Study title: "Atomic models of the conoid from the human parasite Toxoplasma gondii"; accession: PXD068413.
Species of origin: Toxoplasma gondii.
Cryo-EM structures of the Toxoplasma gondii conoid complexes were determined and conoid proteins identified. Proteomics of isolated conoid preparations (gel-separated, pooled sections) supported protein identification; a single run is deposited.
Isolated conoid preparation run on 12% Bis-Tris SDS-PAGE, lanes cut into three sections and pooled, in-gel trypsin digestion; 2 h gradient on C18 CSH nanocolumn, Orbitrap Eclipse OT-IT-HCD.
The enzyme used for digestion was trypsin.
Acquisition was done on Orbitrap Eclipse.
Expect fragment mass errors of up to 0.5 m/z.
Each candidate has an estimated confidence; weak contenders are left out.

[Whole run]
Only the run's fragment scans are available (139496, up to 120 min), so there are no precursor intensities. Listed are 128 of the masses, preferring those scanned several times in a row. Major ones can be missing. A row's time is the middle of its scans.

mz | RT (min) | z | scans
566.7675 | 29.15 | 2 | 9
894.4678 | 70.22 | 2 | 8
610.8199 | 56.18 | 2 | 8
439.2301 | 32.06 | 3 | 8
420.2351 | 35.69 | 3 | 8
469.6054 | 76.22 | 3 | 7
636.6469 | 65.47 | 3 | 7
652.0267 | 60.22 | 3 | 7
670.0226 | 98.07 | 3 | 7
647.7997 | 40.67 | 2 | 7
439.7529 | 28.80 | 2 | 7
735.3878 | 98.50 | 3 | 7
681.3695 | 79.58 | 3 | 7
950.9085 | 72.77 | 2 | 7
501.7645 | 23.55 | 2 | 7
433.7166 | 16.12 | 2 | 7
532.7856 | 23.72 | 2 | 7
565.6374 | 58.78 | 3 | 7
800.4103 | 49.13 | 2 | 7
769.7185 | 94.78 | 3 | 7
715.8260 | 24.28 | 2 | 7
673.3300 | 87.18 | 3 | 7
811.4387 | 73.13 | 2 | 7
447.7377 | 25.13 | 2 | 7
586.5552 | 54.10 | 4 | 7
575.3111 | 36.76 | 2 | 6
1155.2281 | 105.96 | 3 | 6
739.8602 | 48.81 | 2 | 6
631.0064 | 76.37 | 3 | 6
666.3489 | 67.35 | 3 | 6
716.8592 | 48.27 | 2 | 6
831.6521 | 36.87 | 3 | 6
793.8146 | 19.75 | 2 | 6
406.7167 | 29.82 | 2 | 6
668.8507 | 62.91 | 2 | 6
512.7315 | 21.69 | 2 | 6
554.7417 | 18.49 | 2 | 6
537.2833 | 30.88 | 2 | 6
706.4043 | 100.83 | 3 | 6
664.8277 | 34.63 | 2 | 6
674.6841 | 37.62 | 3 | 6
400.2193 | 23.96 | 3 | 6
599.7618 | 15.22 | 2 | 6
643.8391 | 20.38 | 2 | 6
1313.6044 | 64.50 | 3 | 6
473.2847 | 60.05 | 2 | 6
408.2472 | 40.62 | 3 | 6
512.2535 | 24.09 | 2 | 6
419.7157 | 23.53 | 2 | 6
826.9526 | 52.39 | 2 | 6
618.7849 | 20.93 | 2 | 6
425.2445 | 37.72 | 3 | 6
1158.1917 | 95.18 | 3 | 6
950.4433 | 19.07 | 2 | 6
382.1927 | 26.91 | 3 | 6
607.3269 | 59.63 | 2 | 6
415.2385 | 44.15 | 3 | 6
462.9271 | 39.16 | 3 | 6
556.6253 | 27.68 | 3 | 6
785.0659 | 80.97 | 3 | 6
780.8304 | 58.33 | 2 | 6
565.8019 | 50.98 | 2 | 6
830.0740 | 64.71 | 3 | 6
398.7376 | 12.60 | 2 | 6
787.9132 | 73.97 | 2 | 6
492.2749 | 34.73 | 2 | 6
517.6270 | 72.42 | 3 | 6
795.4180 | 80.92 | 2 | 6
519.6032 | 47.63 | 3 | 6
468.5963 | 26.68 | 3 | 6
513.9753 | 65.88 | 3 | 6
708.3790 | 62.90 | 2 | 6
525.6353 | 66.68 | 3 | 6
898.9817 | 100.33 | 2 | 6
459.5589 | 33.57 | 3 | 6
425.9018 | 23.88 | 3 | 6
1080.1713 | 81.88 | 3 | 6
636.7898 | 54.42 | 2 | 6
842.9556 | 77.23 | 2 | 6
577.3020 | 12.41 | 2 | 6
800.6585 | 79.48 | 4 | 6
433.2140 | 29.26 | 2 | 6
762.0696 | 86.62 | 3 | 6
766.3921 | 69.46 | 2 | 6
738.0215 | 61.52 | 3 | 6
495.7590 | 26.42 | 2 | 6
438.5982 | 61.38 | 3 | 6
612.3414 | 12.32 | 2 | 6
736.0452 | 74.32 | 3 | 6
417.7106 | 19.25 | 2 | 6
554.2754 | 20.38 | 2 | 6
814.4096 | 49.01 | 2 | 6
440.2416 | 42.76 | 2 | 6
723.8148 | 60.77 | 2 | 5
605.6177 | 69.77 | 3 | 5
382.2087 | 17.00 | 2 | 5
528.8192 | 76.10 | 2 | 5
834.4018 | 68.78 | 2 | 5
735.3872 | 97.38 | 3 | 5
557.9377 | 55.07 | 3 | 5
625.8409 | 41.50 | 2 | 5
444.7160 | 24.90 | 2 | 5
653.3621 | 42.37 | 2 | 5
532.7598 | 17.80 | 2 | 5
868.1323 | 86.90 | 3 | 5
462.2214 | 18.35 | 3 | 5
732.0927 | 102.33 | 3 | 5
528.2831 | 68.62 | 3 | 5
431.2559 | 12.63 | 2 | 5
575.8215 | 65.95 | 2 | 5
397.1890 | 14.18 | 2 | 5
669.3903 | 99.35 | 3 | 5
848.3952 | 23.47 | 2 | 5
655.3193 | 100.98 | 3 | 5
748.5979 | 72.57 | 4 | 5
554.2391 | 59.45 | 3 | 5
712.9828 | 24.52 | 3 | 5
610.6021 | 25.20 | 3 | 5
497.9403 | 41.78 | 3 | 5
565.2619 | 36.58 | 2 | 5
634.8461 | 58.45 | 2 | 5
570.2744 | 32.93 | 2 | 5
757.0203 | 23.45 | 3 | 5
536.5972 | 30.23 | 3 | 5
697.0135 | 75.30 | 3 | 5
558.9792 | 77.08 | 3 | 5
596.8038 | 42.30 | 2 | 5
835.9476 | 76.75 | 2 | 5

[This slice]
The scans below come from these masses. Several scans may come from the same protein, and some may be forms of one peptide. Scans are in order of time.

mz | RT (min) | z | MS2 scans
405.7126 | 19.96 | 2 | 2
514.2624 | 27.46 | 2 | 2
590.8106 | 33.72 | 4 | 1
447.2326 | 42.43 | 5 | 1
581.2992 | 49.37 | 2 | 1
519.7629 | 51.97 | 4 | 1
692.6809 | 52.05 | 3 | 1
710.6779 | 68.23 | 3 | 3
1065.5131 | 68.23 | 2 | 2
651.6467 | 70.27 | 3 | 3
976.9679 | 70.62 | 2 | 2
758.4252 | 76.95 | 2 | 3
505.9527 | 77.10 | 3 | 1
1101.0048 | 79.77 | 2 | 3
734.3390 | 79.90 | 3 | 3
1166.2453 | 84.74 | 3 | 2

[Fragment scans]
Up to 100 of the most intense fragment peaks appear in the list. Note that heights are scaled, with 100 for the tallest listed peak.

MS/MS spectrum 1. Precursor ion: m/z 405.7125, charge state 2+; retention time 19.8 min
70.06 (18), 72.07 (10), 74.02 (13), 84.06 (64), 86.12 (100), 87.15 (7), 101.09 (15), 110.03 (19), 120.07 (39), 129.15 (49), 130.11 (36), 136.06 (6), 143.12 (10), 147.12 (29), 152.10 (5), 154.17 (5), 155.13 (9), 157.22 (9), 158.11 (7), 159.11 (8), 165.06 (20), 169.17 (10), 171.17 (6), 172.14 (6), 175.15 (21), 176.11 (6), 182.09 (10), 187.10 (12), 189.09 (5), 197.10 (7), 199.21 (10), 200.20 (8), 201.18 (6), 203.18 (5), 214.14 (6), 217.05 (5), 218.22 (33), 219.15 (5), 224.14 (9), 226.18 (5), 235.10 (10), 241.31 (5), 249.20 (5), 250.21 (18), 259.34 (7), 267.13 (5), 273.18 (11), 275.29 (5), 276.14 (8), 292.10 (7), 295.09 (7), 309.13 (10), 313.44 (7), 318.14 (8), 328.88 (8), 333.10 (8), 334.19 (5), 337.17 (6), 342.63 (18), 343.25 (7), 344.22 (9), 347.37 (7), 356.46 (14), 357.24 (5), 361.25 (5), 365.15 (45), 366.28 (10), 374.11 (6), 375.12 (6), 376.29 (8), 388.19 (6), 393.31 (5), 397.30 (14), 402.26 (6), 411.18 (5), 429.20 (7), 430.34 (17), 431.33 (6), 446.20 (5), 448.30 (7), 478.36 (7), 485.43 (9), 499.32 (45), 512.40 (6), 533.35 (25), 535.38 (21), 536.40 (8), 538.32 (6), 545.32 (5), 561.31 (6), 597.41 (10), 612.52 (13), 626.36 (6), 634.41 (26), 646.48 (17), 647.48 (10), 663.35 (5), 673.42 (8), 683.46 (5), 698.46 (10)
Best match: M(+15.99)QGLFAK
Confidence in the match: 99%
Identified fragments:
m/z 86.12: immonium L/I
m/z 129.15: y1-H2O
m/z 365.15: y3
m/z 218.22: y2
m/z 147.12: y1
m/z 535.38: y5
m/z 646.48: b6-H2O or y6-NH3
m/z 366.28: y3 13C
m/z 536.40: y5 13C
m/z 333.10: b3
m/z 276.14: b2
m/z 429.20: b4-NH3
m/z 478.36: y4
m/z 663.35: y6
m/z 446.20: b4

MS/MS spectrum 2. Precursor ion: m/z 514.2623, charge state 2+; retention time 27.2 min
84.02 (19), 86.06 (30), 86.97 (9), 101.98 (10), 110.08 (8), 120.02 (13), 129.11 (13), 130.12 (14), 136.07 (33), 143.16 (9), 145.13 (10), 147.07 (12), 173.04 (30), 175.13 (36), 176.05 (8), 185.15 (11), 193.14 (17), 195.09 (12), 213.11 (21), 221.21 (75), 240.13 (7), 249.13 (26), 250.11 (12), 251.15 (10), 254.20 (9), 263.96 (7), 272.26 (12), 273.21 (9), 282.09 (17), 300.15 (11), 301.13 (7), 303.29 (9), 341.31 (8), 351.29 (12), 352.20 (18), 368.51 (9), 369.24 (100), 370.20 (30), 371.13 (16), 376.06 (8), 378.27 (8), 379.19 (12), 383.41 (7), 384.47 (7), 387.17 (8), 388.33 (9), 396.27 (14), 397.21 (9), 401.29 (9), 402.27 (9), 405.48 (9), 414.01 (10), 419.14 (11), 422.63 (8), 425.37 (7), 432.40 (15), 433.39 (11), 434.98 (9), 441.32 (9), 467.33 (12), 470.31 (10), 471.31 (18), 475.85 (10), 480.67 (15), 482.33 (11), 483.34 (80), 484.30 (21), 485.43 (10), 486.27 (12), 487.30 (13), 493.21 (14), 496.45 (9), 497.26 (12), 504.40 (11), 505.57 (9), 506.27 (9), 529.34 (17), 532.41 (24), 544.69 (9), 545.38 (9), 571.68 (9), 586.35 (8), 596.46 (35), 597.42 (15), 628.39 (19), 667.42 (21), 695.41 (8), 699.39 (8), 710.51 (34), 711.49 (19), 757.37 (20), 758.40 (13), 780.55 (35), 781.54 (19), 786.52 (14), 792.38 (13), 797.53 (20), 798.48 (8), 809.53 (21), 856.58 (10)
Best match: (+42.01)-STSNINPPR
Confidence in the match: 99%
Identified fragments:
m/z 369.24: y3
m/z 483.34: y4
m/z 175.13: y1
m/z 596.46: y5
m/z 710.51: y6
m/z 370.20: y3 13C
m/z 484.30: y4 13C
m/z 213.11: b2-H2O
m/z 797.53: y7
m/z 711.49: y6 13C
m/z 597.42: y5 13C
m/z 130.12: b1
m/z 351.29: y3-H2O
m/z 272.26: y2
m/z 300.15: b3-H2O
m/z 254.20: y2-H2O
m/z 545.38: b5
m/z 798.48: y7 13C

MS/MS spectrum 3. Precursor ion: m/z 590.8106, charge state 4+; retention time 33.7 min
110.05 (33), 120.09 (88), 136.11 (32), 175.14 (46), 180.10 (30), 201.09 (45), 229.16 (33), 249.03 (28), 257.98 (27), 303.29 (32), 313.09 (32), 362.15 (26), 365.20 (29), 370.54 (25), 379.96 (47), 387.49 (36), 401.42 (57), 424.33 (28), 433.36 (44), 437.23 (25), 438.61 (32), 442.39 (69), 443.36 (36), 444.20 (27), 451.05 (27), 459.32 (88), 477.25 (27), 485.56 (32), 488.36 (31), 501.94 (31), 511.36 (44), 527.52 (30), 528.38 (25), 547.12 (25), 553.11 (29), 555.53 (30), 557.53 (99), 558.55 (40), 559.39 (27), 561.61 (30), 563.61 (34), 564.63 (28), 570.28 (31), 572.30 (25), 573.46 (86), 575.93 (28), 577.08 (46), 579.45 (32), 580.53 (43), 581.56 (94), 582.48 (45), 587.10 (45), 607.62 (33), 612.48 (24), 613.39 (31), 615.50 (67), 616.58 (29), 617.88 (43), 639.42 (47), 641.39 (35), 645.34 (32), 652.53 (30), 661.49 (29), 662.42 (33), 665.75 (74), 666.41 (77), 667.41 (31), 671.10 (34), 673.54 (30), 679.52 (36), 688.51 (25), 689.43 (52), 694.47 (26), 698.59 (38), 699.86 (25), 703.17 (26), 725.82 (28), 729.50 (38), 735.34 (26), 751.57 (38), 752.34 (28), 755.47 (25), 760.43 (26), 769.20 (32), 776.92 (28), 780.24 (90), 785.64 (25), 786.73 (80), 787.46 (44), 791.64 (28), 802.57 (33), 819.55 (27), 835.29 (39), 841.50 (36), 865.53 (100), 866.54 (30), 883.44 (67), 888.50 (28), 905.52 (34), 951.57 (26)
Best match: KRQEFLDLTGVAHPEQHAQR
Confidence in the match: 99%
Identified fragments:
m/z 865.53: y7
m/z 780.24: y14++
m/z 120.09: immonium F
m/z 459.32: b7++
m/z 615.50: y11++
m/z 689.43: b5
m/z 639.42: y5
m/z 175.14: y1
m/z 587.10: y10++
m/z 511.36: y4
m/z 802.57: b6
m/z 110.05: immonium H
m/z 303.29: y2
m/z 866.54: y7 13C
m/z 661.49: a5

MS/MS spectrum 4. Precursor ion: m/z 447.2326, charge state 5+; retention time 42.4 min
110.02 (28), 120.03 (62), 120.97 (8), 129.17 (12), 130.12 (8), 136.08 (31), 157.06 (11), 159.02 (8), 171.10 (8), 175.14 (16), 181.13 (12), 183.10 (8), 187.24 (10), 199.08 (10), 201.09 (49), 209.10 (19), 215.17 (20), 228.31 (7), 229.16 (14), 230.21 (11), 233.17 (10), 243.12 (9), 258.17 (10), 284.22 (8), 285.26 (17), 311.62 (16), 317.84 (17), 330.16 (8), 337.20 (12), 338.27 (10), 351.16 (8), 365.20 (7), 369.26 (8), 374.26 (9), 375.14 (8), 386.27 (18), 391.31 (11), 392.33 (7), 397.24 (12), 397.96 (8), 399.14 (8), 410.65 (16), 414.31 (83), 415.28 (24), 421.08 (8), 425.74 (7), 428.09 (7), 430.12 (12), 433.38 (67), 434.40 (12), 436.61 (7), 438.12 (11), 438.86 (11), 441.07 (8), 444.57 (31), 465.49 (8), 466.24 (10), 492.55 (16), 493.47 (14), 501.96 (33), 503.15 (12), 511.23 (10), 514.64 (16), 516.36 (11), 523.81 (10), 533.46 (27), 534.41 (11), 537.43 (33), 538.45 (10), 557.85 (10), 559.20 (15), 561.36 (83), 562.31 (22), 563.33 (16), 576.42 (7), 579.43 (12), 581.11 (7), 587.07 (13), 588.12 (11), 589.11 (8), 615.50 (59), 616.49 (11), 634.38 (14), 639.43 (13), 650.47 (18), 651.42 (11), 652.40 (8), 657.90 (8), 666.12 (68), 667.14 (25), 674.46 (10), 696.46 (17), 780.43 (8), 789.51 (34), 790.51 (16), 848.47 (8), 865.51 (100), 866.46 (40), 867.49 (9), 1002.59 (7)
Relative to scan 3, this peptide measures about 128.09 Da lighter. Recurring here: scan 3's y1, y4, y5, y7, y10++ and y11++. Shifted by that mass: scan 3's b5 to 561.36 (b4 here), b6 to 674.46 (b5 here).
Best match: RQEFLDLTGVAHPEQHAQR
Confidence in the match: 99%
Identified fragments:
m/z 865.51: y7
m/z 561.36: b4
m/z 414.31: b3
m/z 666.12: y12++
m/z 433.38: y7++
m/z 120.03: immonium F
m/z 615.50: y11++
m/z 866.46: y7 13C
m/z 789.51: b6
m/z 537.43: y9++
m/z 501.96: y8++
m/z 444.57: y12+++
m/z 110.02: immonium H
m/z 415.28: b3 13C
m/z 562.31: b4 13C
m/z 285.26: b2
m/z 790.51: b6 13C
m/z 175.14: y1
m/z 639.43: y5
m/z 587.07: y10++
m/z 129.17: a1
m/z 397.24: b3-NH3
m/z 674.46: b5
m/z 511.23: y4
m/z 374.26: y3
m/z 848.47: y7-NH3
m/z 1002.59: y8

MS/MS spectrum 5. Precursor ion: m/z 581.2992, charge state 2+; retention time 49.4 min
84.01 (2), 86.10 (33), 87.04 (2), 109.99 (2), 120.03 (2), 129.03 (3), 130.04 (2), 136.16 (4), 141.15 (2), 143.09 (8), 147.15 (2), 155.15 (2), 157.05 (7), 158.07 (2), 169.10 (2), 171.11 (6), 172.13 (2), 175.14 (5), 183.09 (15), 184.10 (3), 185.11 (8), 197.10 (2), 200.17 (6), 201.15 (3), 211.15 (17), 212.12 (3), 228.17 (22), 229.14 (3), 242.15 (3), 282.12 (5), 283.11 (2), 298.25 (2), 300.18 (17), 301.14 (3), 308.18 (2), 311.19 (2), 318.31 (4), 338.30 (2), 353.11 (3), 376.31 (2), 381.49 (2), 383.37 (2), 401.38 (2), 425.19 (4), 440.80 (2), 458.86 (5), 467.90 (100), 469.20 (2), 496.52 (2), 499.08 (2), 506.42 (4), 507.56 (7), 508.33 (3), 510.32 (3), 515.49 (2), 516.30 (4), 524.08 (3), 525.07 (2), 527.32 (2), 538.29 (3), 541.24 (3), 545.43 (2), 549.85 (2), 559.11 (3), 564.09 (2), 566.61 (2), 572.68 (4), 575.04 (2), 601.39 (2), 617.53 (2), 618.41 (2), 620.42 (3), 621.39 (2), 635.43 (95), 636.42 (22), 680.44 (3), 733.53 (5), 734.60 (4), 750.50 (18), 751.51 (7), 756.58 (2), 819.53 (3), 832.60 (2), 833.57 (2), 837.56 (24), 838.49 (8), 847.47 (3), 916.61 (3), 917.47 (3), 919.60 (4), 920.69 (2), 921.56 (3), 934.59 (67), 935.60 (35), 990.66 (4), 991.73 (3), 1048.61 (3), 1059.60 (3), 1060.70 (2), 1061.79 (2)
Best match: LNPSDPLSYR
Confidence in the match: 99%
Identified fragments:
m/z 467.90: y8++
m/z 635.43: y5
m/z 934.59: y8
m/z 935.60: y8 13C
m/z 837.56: y7
m/z 228.17: b2
m/z 636.42: y5 13C
m/z 750.50: y6
m/z 211.15: b2-NH3
m/z 838.49: y7 13C
m/z 751.51: y6 13C
m/z 200.17: a2
m/z 175.14: y1
m/z 425.19: y3
m/z 136.16: immonium Y
m/z 819.53: y7-H2O
m/z 538.29: y4
m/z 1048.61: y9
m/z 917.47: y8-NH3
m/z 916.61: y8-H2O
m/z 510.32: b5-NH3
m/z 338.30: y2

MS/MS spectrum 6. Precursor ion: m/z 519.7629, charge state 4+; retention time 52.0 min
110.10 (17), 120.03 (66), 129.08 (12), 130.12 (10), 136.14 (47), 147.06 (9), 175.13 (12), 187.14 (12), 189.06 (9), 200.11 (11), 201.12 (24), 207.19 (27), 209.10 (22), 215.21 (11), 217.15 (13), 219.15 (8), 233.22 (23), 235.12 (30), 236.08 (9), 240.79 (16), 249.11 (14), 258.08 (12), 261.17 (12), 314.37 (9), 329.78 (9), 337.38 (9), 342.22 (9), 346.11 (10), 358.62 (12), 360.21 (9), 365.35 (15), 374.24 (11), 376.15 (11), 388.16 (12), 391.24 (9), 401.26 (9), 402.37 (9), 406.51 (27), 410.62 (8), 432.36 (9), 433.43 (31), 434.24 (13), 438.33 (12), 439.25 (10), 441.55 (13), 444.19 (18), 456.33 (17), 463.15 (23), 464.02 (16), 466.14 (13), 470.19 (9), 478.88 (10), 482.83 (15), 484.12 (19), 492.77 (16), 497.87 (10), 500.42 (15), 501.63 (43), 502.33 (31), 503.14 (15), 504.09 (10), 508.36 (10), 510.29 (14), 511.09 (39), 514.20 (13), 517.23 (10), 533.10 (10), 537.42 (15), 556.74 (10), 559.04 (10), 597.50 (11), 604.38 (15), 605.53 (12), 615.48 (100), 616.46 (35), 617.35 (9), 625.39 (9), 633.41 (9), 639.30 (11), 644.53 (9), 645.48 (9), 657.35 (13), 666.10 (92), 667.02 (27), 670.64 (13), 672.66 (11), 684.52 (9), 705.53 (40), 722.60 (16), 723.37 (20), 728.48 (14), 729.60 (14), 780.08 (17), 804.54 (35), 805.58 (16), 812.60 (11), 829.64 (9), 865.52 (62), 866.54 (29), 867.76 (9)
Relative to scan 4, the neutral mass is about 156.10 Da lighter. Recurring here: scan 4's y3, y4, y5, y7, y7++, y9++, y11++ and y12++. Moved by the same mass: that scan's b3 to 258.08 (b2 here), b6 to 633.41 (b5 here).
Best match: QEFLDLTGVAHPEQHAQR
Confidence in the match: 99%
Identified fragments:
m/z 615.48: y11++
m/z 666.10: y12++
m/z 120.03: immonium F
m/z 865.52: y7
m/z 511.09: y4
m/z 433.43: y7++
m/z 502.33: b9++
m/z 866.54: y7 13C
m/z 110.10: immonium H
m/z 780.08: y14++
m/z 722.60: y13++
m/z 537.42: y9++
m/z 258.08: b2
m/z 175.13: y1
m/z 639.30: y5
m/z 374.24: y3
m/z 633.41: b5

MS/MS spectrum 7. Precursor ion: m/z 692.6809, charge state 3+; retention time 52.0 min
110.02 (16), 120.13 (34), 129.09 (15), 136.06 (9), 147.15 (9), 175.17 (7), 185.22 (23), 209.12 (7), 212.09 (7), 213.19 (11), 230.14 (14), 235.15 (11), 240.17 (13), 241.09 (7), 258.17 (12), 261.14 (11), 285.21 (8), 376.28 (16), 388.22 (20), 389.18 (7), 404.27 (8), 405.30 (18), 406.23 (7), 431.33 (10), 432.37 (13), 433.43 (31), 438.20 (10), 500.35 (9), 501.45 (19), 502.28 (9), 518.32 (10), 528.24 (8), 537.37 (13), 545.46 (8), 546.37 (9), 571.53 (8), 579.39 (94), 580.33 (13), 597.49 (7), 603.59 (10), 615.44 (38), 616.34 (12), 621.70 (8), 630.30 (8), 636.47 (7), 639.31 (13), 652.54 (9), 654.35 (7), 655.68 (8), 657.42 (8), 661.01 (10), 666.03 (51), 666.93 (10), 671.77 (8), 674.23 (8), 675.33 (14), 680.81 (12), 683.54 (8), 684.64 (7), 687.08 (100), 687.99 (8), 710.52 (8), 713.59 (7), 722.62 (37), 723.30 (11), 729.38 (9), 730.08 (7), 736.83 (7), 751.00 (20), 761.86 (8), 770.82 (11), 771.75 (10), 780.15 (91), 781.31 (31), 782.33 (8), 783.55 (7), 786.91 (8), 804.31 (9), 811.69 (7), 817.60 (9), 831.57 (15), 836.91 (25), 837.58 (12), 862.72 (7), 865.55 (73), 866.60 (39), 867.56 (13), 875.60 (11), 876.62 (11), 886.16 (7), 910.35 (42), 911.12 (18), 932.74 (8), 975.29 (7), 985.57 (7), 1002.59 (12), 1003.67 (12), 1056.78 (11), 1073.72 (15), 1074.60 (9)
Same neutral mass as scan 6, at another charge and at about the same time. Recurring here: that scan's y5, y7, y7++, y9++, y11++, y12++, y13++ and y14++.
Best match: QEFLDLTGVAHPEQHAQR
Confidence in the match: 99%
Identified fragments:
m/z 687.08: prec-H2O+++
m/z 780.15: y14++
m/z 865.55: y7
m/z 666.03: y12++
m/z 910.35: y16++
m/z 866.60: y7 13C
m/z 615.44: y11++
m/z 722.62: y13++
m/z 120.13: immonium F
m/z 433.43: y7++
m/z 836.91: y15++
m/z 388.22: b3-NH3
m/z 405.30: b3
m/z 110.02: immonium H
m/z 1073.72: y9
m/z 230.14: a2
m/z 537.37: y9++
m/z 240.17: b2-H2O
m/z 639.31: y5
m/z 1003.67: b9
m/z 258.17: b2
m/z 1002.59: y8
m/z 518.32: b4
m/z 729.38: b6-NH3
m/z 500.35: b4-H2O
m/z 285.21: y2-H2O
m/z 710.52: b13-H2O++
m/z 597.49: b11-H2O++
m/z 175.17: y1
m/z 389.18: b3-NH3 13C
m/z 406.23: b3 13C

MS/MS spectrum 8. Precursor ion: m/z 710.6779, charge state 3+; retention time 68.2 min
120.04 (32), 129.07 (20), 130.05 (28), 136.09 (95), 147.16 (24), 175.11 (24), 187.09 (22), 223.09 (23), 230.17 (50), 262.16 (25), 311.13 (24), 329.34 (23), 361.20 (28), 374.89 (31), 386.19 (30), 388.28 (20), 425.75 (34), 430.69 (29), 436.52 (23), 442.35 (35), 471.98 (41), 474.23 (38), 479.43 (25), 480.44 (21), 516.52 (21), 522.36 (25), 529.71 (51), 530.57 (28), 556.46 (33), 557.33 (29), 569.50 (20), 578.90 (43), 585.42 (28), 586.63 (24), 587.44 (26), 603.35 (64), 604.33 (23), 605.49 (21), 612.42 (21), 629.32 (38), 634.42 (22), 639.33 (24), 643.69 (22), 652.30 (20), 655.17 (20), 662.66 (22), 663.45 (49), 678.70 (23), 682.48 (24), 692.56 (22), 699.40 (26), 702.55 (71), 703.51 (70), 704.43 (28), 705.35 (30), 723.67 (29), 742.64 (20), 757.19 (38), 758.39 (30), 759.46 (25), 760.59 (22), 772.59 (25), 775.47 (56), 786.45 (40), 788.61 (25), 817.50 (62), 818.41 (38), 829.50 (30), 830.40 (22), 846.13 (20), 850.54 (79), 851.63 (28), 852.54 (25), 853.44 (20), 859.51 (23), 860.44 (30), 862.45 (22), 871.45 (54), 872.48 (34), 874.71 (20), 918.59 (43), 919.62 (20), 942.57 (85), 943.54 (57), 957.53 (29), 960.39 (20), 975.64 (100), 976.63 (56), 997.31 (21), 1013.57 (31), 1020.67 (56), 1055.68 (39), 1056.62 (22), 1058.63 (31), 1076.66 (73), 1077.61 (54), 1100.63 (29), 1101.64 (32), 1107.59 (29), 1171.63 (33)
Best match: STSQQNEIAASYFM(+15.99)NPVVK
Confidence in the match: 99%
Identified fragments:
m/z 136.09: immonium Y
m/z 850.54: y7
m/z 775.47: b7
m/z 442.35: y4
m/z 1171.63: y10
m/z 556.46: y5
m/z 120.04: immonium F
m/z 1013.57: y8
m/z 386.19: b4-H2O
m/z 1100.63: y9
m/z 851.63: y7 13C
m/z 147.16: y1
m/z 678.70: y12++

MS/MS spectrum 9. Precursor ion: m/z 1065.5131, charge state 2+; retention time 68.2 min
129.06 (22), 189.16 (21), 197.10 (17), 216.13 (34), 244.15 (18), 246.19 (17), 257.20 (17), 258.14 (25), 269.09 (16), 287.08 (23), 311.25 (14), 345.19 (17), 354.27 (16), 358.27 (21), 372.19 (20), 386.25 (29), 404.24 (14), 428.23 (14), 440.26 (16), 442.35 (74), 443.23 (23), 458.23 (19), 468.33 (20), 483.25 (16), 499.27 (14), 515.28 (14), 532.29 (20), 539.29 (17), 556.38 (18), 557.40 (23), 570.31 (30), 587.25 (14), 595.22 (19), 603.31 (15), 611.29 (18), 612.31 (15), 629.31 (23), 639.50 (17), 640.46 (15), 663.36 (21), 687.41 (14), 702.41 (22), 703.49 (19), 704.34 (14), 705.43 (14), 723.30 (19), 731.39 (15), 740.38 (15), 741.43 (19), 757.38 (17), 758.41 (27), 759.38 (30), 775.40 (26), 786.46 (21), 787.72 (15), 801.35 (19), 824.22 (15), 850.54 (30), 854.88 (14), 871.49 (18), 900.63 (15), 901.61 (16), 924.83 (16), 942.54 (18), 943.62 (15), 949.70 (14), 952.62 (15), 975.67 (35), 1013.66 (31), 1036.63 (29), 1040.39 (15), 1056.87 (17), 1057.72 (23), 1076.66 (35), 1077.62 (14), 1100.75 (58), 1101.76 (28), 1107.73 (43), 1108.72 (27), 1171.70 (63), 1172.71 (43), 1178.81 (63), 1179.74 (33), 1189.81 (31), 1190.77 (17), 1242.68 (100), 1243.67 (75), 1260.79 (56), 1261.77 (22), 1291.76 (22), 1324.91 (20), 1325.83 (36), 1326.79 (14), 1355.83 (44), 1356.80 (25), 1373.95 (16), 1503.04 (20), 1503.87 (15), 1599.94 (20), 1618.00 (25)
The same neutral mass as scan 8, at another charge and at about the same time. The peaks in common include that scan's b7, y4, y5, y7, y8, y9 and y10.
Best match: STSQQNEIAASYFM(+15.99)NPVVK
Confidence in the match: 99%
Identified fragments:
m/z 1242.68: y11
m/z 1243.67: y11 13C
m/z 442.35: y4
m/z 1171.70: y10
m/z 1100.75: y9
m/z 1355.83: y12
m/z 1172.71: y10 13C
m/z 1013.66: y8
m/z 850.54: y7
m/z 386.25: b4-H2O
m/z 1101.76: y9 13C
m/z 758.41: b7-NH3
m/z 775.40: b7
m/z 1356.80: y12 13C
m/z 258.14: b3-H2O
m/z 629.31: b6-NH3
m/z 443.23: y4 13C
m/z 189.16: b2
m/z 532.29: b5
m/z 703.49: y6
m/z 942.54: b9-NH3
m/z 556.38: y5
m/z 871.49: b8-NH3
m/z 246.19: y2
m/z 757.38: b7-H2O
m/z 1056.87: prec-H2O++
m/z 515.28: b5-NH3
m/z 404.24: b4

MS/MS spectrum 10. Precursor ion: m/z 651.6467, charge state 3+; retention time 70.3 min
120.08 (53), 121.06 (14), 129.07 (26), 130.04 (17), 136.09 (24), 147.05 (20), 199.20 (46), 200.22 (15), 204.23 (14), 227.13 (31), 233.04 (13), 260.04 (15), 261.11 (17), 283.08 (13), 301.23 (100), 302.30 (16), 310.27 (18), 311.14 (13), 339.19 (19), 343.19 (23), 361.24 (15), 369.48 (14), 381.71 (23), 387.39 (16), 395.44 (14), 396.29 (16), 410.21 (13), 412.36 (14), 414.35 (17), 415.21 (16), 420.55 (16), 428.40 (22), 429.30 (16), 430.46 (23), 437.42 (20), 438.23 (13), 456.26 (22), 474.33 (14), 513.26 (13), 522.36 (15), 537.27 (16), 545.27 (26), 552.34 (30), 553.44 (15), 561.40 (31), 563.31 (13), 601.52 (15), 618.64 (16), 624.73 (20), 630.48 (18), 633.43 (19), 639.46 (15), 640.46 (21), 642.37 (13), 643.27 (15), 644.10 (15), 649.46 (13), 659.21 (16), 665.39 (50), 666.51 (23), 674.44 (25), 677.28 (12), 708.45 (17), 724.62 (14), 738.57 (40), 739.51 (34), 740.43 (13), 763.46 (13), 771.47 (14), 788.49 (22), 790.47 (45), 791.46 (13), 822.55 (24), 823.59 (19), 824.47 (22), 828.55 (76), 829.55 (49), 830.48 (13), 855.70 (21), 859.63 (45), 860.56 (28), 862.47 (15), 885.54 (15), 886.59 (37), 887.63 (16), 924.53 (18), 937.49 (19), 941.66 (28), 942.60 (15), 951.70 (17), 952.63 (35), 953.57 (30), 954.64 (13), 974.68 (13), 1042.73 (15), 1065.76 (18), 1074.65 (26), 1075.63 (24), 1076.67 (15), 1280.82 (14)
Best match: FYHNDLM(+15.99)LDNIM(+15.99)IPGK
Confidence in the match: 99%
Identified fragments:
m/z 301.23: y3
m/z 120.08: immonium F
m/z 790.47: b6
m/z 561.40: y5
m/z 545.27: b4-NH3
m/z 674.44: y6
m/z 136.09: immonium Y
m/z 788.49: y7
m/z 640.46: b10++
m/z 147.05: y1
m/z 937.49: b7
m/z 339.19: b5++
m/z 414.35: y4
m/z 204.23: y2
m/z 771.47: y7-NH3
m/z 791.46: b6 13C
m/z 677.28: b5

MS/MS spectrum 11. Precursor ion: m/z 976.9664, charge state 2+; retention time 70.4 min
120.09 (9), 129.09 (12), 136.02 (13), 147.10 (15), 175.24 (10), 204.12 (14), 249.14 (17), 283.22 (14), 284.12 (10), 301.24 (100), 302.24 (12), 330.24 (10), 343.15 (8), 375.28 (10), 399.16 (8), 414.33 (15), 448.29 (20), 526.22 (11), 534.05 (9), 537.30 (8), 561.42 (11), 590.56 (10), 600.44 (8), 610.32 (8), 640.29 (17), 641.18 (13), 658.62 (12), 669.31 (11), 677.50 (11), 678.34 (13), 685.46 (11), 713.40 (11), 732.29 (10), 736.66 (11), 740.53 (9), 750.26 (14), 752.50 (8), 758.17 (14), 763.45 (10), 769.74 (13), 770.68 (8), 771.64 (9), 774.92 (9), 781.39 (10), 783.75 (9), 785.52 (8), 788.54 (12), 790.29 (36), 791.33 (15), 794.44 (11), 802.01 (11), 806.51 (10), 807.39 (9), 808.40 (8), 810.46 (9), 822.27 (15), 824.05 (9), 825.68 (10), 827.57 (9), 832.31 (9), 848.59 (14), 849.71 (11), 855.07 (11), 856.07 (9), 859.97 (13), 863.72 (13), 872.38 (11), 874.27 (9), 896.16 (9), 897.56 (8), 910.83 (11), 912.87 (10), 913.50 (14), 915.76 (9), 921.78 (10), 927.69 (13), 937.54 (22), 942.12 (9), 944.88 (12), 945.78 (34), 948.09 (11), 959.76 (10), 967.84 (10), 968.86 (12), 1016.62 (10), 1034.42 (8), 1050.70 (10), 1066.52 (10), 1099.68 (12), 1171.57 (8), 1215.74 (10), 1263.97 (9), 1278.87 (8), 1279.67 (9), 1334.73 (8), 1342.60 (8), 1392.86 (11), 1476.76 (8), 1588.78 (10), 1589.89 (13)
Same neutral mass as scan 10, at another charge and at about the same time. Recurring here: that scan's b6, b7, y1, y2, y3, y4, y5 and y7.
Best match: FYHNDLM(+15.99)LDNIM(+15.99)IPGK
Confidence in the match: 99%
Identified fragments:
m/z 301.24: y3
m/z 790.29: b6
m/z 937.54: b7
m/z 448.29: b3
m/z 414.33: y4
m/z 791.33: b6 13C
m/z 147.10: y1
m/z 204.12: y2
m/z 283.22: a2 or y3-H2O
m/z 136.02: immonium Y
m/z 788.54: y7
m/z 129.09: y1-H2O
m/z 1392.86: b11
m/z 677.50: b5
m/z 561.42: y5
m/z 1016.62: y9
m/z 1050.70: b8
m/z 1279.67: b10

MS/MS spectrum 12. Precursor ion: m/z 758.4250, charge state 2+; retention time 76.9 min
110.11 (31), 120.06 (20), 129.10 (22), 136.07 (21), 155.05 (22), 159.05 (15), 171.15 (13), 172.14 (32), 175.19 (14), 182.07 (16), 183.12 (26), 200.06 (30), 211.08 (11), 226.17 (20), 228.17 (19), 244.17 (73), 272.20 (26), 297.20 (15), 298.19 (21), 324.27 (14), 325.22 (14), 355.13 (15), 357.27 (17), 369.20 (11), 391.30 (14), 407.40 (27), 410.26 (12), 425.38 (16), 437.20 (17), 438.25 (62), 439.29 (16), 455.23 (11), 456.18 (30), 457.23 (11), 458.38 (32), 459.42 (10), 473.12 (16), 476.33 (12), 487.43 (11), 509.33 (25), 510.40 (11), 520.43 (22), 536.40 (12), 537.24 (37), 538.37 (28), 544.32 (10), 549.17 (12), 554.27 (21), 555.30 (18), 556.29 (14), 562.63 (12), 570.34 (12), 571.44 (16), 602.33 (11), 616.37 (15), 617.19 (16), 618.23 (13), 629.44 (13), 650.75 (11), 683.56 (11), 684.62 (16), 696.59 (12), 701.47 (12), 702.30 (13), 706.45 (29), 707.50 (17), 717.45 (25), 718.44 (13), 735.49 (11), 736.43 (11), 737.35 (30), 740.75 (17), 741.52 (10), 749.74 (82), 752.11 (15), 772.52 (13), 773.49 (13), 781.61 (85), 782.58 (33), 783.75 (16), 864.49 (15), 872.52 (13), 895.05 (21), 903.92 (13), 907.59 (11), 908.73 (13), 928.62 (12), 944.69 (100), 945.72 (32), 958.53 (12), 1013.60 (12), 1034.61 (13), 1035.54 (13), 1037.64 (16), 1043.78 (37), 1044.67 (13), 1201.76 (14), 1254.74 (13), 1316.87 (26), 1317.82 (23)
Best match: QADGTVYPLITLPK
Confidence in the match: 99%
Identified fragments:
m/z 944.69: y8
m/z 781.61: y7
m/z 749.74: prec-H2O++
m/z 244.17: y2
m/z 1043.78: y9
m/z 782.58: y7 13C
m/z 172.14: a2
m/z 458.38: y4
m/z 945.72: y8 13C
m/z 456.18: b5-NH3
m/z 200.06: b2
m/z 183.12: b2-NH3
m/z 1316.87: y12
m/z 717.45: b7-H2O
m/z 1317.82: y12 13C
m/z 136.07: immonium Y
m/z 298.19: b3-NH3
m/z 554.27: b6-H2O
m/z 357.27: y3
m/z 684.62: y6
m/z 571.44: y5
m/z 355.13: b4-NH3
m/z 297.20: b3-H2O
m/z 1201.76: y11
m/z 1044.67: y9 13C
m/z 1254.74: b12-H2O
m/z 457.23: b5-NH3 13C
m/z 735.49: b7
m/z 455.23: b5-H2O
m/z 544.32: a6
m/z 459.42: y4 13C

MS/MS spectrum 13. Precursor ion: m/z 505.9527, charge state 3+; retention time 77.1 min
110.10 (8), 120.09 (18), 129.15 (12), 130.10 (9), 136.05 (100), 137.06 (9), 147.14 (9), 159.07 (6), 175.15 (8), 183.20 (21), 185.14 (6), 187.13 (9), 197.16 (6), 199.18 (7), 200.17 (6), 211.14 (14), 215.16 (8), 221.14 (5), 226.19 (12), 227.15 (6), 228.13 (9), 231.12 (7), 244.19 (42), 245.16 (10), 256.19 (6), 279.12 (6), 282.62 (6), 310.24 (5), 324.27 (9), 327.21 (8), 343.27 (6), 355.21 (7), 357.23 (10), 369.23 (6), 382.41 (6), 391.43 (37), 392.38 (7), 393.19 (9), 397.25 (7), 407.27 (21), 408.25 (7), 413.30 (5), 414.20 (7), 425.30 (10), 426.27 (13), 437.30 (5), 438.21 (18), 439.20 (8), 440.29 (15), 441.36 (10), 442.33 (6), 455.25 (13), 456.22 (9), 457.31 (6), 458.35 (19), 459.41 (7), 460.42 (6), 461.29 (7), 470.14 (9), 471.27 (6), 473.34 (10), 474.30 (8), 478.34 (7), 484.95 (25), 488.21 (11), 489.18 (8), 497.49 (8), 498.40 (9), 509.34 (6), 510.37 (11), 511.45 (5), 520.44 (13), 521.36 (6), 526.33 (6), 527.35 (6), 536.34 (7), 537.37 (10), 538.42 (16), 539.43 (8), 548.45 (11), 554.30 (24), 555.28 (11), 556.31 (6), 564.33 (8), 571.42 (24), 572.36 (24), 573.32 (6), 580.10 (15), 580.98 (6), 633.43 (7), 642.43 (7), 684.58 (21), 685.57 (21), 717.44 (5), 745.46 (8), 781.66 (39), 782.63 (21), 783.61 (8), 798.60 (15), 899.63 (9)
Same neutral mass as scan 12, at another charge and at about the same time. Shared peaks include that scan's y2, y3, y4, y5, y6 and y7.
Best match: QADGTVYPLITLPK
Confidence in the match: 99%
Identified fragments:
m/z 136.05: immonium Y
m/z 244.19: y2
m/z 781.66: y7
m/z 391.43: y7++
m/z 554.30: b6-H2O
m/z 572.36: b6
m/z 571.42: y5
m/z 782.63: y7 13C
m/z 684.58: y6
m/z 458.35: y4
m/z 455.25: b5-H2O
m/z 129.15: y1-H2O
m/z 226.19: y2-H2O
m/z 357.23: y3
m/z 147.14: y1
m/z 459.41: y4 13C
m/z 355.21: b4-NH3
m/z 573.32: b6 13C

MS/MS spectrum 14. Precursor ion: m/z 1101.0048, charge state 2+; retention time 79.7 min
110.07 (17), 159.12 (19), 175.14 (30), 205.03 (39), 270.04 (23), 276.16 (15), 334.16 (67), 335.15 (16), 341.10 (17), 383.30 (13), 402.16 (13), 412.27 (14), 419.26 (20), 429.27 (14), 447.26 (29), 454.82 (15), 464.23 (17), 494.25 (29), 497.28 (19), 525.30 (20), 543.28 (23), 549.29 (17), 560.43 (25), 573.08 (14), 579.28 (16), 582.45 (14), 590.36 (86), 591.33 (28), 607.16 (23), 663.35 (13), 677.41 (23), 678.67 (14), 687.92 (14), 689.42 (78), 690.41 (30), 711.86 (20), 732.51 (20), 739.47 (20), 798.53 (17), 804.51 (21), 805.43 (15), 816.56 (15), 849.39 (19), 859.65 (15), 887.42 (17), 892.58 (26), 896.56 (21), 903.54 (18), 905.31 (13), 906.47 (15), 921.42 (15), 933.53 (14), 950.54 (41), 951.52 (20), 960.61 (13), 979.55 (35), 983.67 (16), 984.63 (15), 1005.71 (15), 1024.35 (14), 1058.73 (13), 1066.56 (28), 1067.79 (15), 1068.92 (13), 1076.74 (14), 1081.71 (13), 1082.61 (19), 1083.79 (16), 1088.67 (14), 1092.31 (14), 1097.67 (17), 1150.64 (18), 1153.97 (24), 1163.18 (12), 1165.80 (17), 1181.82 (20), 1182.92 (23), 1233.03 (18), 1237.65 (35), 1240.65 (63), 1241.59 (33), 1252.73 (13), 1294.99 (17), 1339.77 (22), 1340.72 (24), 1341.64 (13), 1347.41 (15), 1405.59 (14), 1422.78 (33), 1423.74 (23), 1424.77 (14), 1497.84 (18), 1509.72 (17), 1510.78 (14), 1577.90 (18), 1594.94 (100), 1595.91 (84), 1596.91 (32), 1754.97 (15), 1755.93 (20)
Best match: M(+15.99)GEIC(+57.02)PGTVSSYVDVPNFGR
Confidence in the match: 99%
Identified fragments:
m/z 1594.94: y15
m/z 590.36: y5
m/z 1595.91: y15 13C
m/z 689.42: y6
m/z 334.16: b3
m/z 1240.65: y11
m/z 205.03: b2
m/z 1241.59: y11 13C
m/z 175.14: y1
m/z 690.41: y6 13C
m/z 447.26: b4
m/z 591.33: y5 13C
m/z 1066.56: y9
m/z 607.16: b5
m/z 1339.77: y12
m/z 804.51: y7
m/z 419.26: a4
m/z 1755.93: y16 13C
m/z 1497.84: y14
m/z 903.54: y8
m/z 579.28: a5
m/z 1754.97: y16
m/z 1092.31: prec-H2O++
m/z 429.27: b4-H2O
m/z 933.53: a9

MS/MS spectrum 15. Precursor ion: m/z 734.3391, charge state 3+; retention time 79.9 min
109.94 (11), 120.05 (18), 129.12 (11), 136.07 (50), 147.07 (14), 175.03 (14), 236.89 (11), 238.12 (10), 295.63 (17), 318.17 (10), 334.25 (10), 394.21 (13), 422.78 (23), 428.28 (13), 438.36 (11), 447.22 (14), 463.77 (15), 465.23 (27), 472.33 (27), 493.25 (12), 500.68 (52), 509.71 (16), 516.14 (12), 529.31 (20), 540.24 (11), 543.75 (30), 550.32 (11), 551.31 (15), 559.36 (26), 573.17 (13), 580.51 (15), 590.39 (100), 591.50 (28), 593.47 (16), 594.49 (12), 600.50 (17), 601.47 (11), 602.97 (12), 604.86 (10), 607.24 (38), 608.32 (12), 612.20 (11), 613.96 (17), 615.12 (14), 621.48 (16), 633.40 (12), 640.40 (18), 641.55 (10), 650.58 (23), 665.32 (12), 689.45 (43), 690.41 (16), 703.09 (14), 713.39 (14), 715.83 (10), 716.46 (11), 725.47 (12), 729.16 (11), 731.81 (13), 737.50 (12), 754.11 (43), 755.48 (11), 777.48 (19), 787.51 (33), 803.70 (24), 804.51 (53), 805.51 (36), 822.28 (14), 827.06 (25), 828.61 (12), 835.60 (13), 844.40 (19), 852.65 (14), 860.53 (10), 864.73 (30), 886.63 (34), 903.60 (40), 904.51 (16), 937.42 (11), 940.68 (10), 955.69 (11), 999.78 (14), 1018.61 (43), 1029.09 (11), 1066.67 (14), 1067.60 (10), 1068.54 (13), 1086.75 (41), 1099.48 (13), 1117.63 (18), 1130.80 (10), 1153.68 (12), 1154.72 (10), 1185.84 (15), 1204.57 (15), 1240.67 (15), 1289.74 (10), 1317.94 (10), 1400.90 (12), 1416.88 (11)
The same neutral mass as scan 14, in a different charge state and at about the same time. Recurring here: that scan's b4, b5, y5, y6, y7, y8, y9 and y11.
Best match: M(+15.99)GEIC(+57.02)PGTVSSYVDVPNFGR
Confidence in the match: 99%
Identified fragments:
m/z 590.39: y5
m/z 804.51: y7
m/z 136.07: immonium Y
m/z 689.45: y6
m/z 1018.61: y19-H2O++
m/z 903.60: y8
m/z 607.24: b5
m/z 591.50: y5 13C
m/z 844.40: b8-H2O
m/z 904.51: y8 13C
m/z 690.41: y6 13C
m/z 1240.67: y11
m/z 1066.67: y9
m/z 447.22: b4
m/z 1153.68: y10
m/z 493.25: y4
m/z 608.32: b5 13C
m/z 1067.60: y9 13C
m/z 334.25: b3
m/z 1154.72: y10 13C

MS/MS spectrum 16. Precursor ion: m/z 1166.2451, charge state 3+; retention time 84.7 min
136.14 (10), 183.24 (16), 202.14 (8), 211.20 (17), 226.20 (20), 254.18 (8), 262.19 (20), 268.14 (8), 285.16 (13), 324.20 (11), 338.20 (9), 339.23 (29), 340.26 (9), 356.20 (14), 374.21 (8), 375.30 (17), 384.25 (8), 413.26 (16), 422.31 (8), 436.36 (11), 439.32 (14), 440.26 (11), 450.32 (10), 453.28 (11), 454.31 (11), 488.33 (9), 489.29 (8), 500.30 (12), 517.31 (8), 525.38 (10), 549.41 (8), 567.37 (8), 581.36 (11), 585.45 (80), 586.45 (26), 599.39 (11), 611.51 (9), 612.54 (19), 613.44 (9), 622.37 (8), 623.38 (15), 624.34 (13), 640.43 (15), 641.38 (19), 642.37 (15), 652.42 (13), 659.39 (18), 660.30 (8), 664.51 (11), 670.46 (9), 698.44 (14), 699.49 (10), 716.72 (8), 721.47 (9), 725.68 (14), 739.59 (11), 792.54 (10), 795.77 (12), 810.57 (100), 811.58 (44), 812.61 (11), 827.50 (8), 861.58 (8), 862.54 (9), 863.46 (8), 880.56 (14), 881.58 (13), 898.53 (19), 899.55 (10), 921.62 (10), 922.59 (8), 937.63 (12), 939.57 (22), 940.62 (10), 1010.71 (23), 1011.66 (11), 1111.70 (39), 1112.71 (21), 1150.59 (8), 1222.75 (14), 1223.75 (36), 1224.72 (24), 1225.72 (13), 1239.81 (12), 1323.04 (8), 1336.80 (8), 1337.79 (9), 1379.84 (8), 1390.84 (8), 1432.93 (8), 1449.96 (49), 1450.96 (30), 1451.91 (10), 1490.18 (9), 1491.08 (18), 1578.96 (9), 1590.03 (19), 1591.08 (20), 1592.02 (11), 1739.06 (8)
Best match: ANTSPSTPAAPISDSVVYC(+57.02)EPLQTAEPQPLLDK
Confidence in the match: 99%
Identified fragments:
m/z 810.57: y7
m/z 585.45: y5
m/z 1449.96: y13
m/z 811.58: y7 13C
m/z 1111.70: y10
m/z 1450.96: y13 13C
m/z 586.45: y5 13C
m/z 1010.71: y9
m/z 939.57: y8
m/z 1112.71: y10 13C
m/z 262.19: y2
m/z 898.53: b10
m/z 641.38: b7-H2O
m/z 659.39: b7
m/z 375.30: y3
m/z 1222.75: y11-NH3
m/z 356.20: b4-H2O
m/z 725.68: y13++
m/z 1239.81: y11
m/z 454.31: b5-NH3
m/z 1011.66: y9 13C
m/z 453.28: b5-H2O
m/z 921.62: y8-H2O
m/z 899.55: b10 13C
m/z 136.14: immonium Y
m/z 792.54: y7-H2O
m/z 940.62: y8 13C
m/z 488.33: y4
m/z 1578.96: y14
m/z 1739.06: y15
m/z 827.50: b9
m/z 374.21: b4
m/z 1379.84: b15-H2O
m/z 660.30: b7 13C
m/z 1432.93: y13-NH3

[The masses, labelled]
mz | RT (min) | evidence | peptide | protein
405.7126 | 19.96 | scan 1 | M(+15.99)QGLFAK | Uncharacterized protein (S8G8Y2)
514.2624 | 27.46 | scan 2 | (+42.01)-STSNINPPR | Uncharacterized protein (S8G8Y2)
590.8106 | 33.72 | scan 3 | KRQEFLDLTGVAHPEQHAQR | Uncharacterized protein (S8G8Y2)
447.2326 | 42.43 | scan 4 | RQEFLDLTGVAHPEQHAQR | Uncharacterized protein (S8G8Y2)
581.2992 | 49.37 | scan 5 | LNPSDPLSYR | Uncharacterized protein (S8G8Y2)
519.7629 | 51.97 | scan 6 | QEFLDLTGVAHPEQHAQR | Uncharacterized protein (S8G8Y2)
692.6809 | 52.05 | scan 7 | QEFLDLTGVAHPEQHAQR | Uncharacterized protein (S8G8Y2)
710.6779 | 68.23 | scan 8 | STSQQNEIAASYFM(+15.99)NPVVK | Uncharacterized protein (S8G8Y2)
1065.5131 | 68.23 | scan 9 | STSQQNEIAASYFM(+15.99)NPVVK | Uncharacterized protein (S8G8Y2)
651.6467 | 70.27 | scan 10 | FYHNDLM(+15.99)LDNIM(+15.99)IPGK | Uncharacterized protein (S8G8Y2)
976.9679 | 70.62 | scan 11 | FYHNDLM(+15.99)LDNIM(+15.99)IPGK | Uncharacterized protein (S8G8Y2)
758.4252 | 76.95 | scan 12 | QADGTVYPLITLPK | Uncharacterized protein (S8G8Y2)
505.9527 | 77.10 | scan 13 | QADGTVYPLITLPK | Uncharacterized protein (S8G8Y2)
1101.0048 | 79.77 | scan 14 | M(+15.99)GEIC(+57.02)PGTVSSYVDVPNFGR | Uncharacterized protein (S8G8Y2)
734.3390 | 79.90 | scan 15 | M(+15.99)GEIC(+57.02)PGTVSSYVDVPNFGR | Uncharacterized protein (S8G8Y2)
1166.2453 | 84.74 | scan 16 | ANTSPSTPAAPISDSVVYC(+57.02)EPLQTAEPQPLLDK | Uncharacterized protein (S8G8Y2)

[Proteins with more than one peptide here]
- Scans 1, 2, 3, 4, 5, 6, 7, 8, 9, 10, 11, 12, 13, 14, 15 and 16: 11 peptides of Uncharacterized protein (TGME49_217510, S8G8Y2). These scans cover residues 2-10, 22-40, 158-190, 203-222, 254-263 and 275-331 of its 380 residues.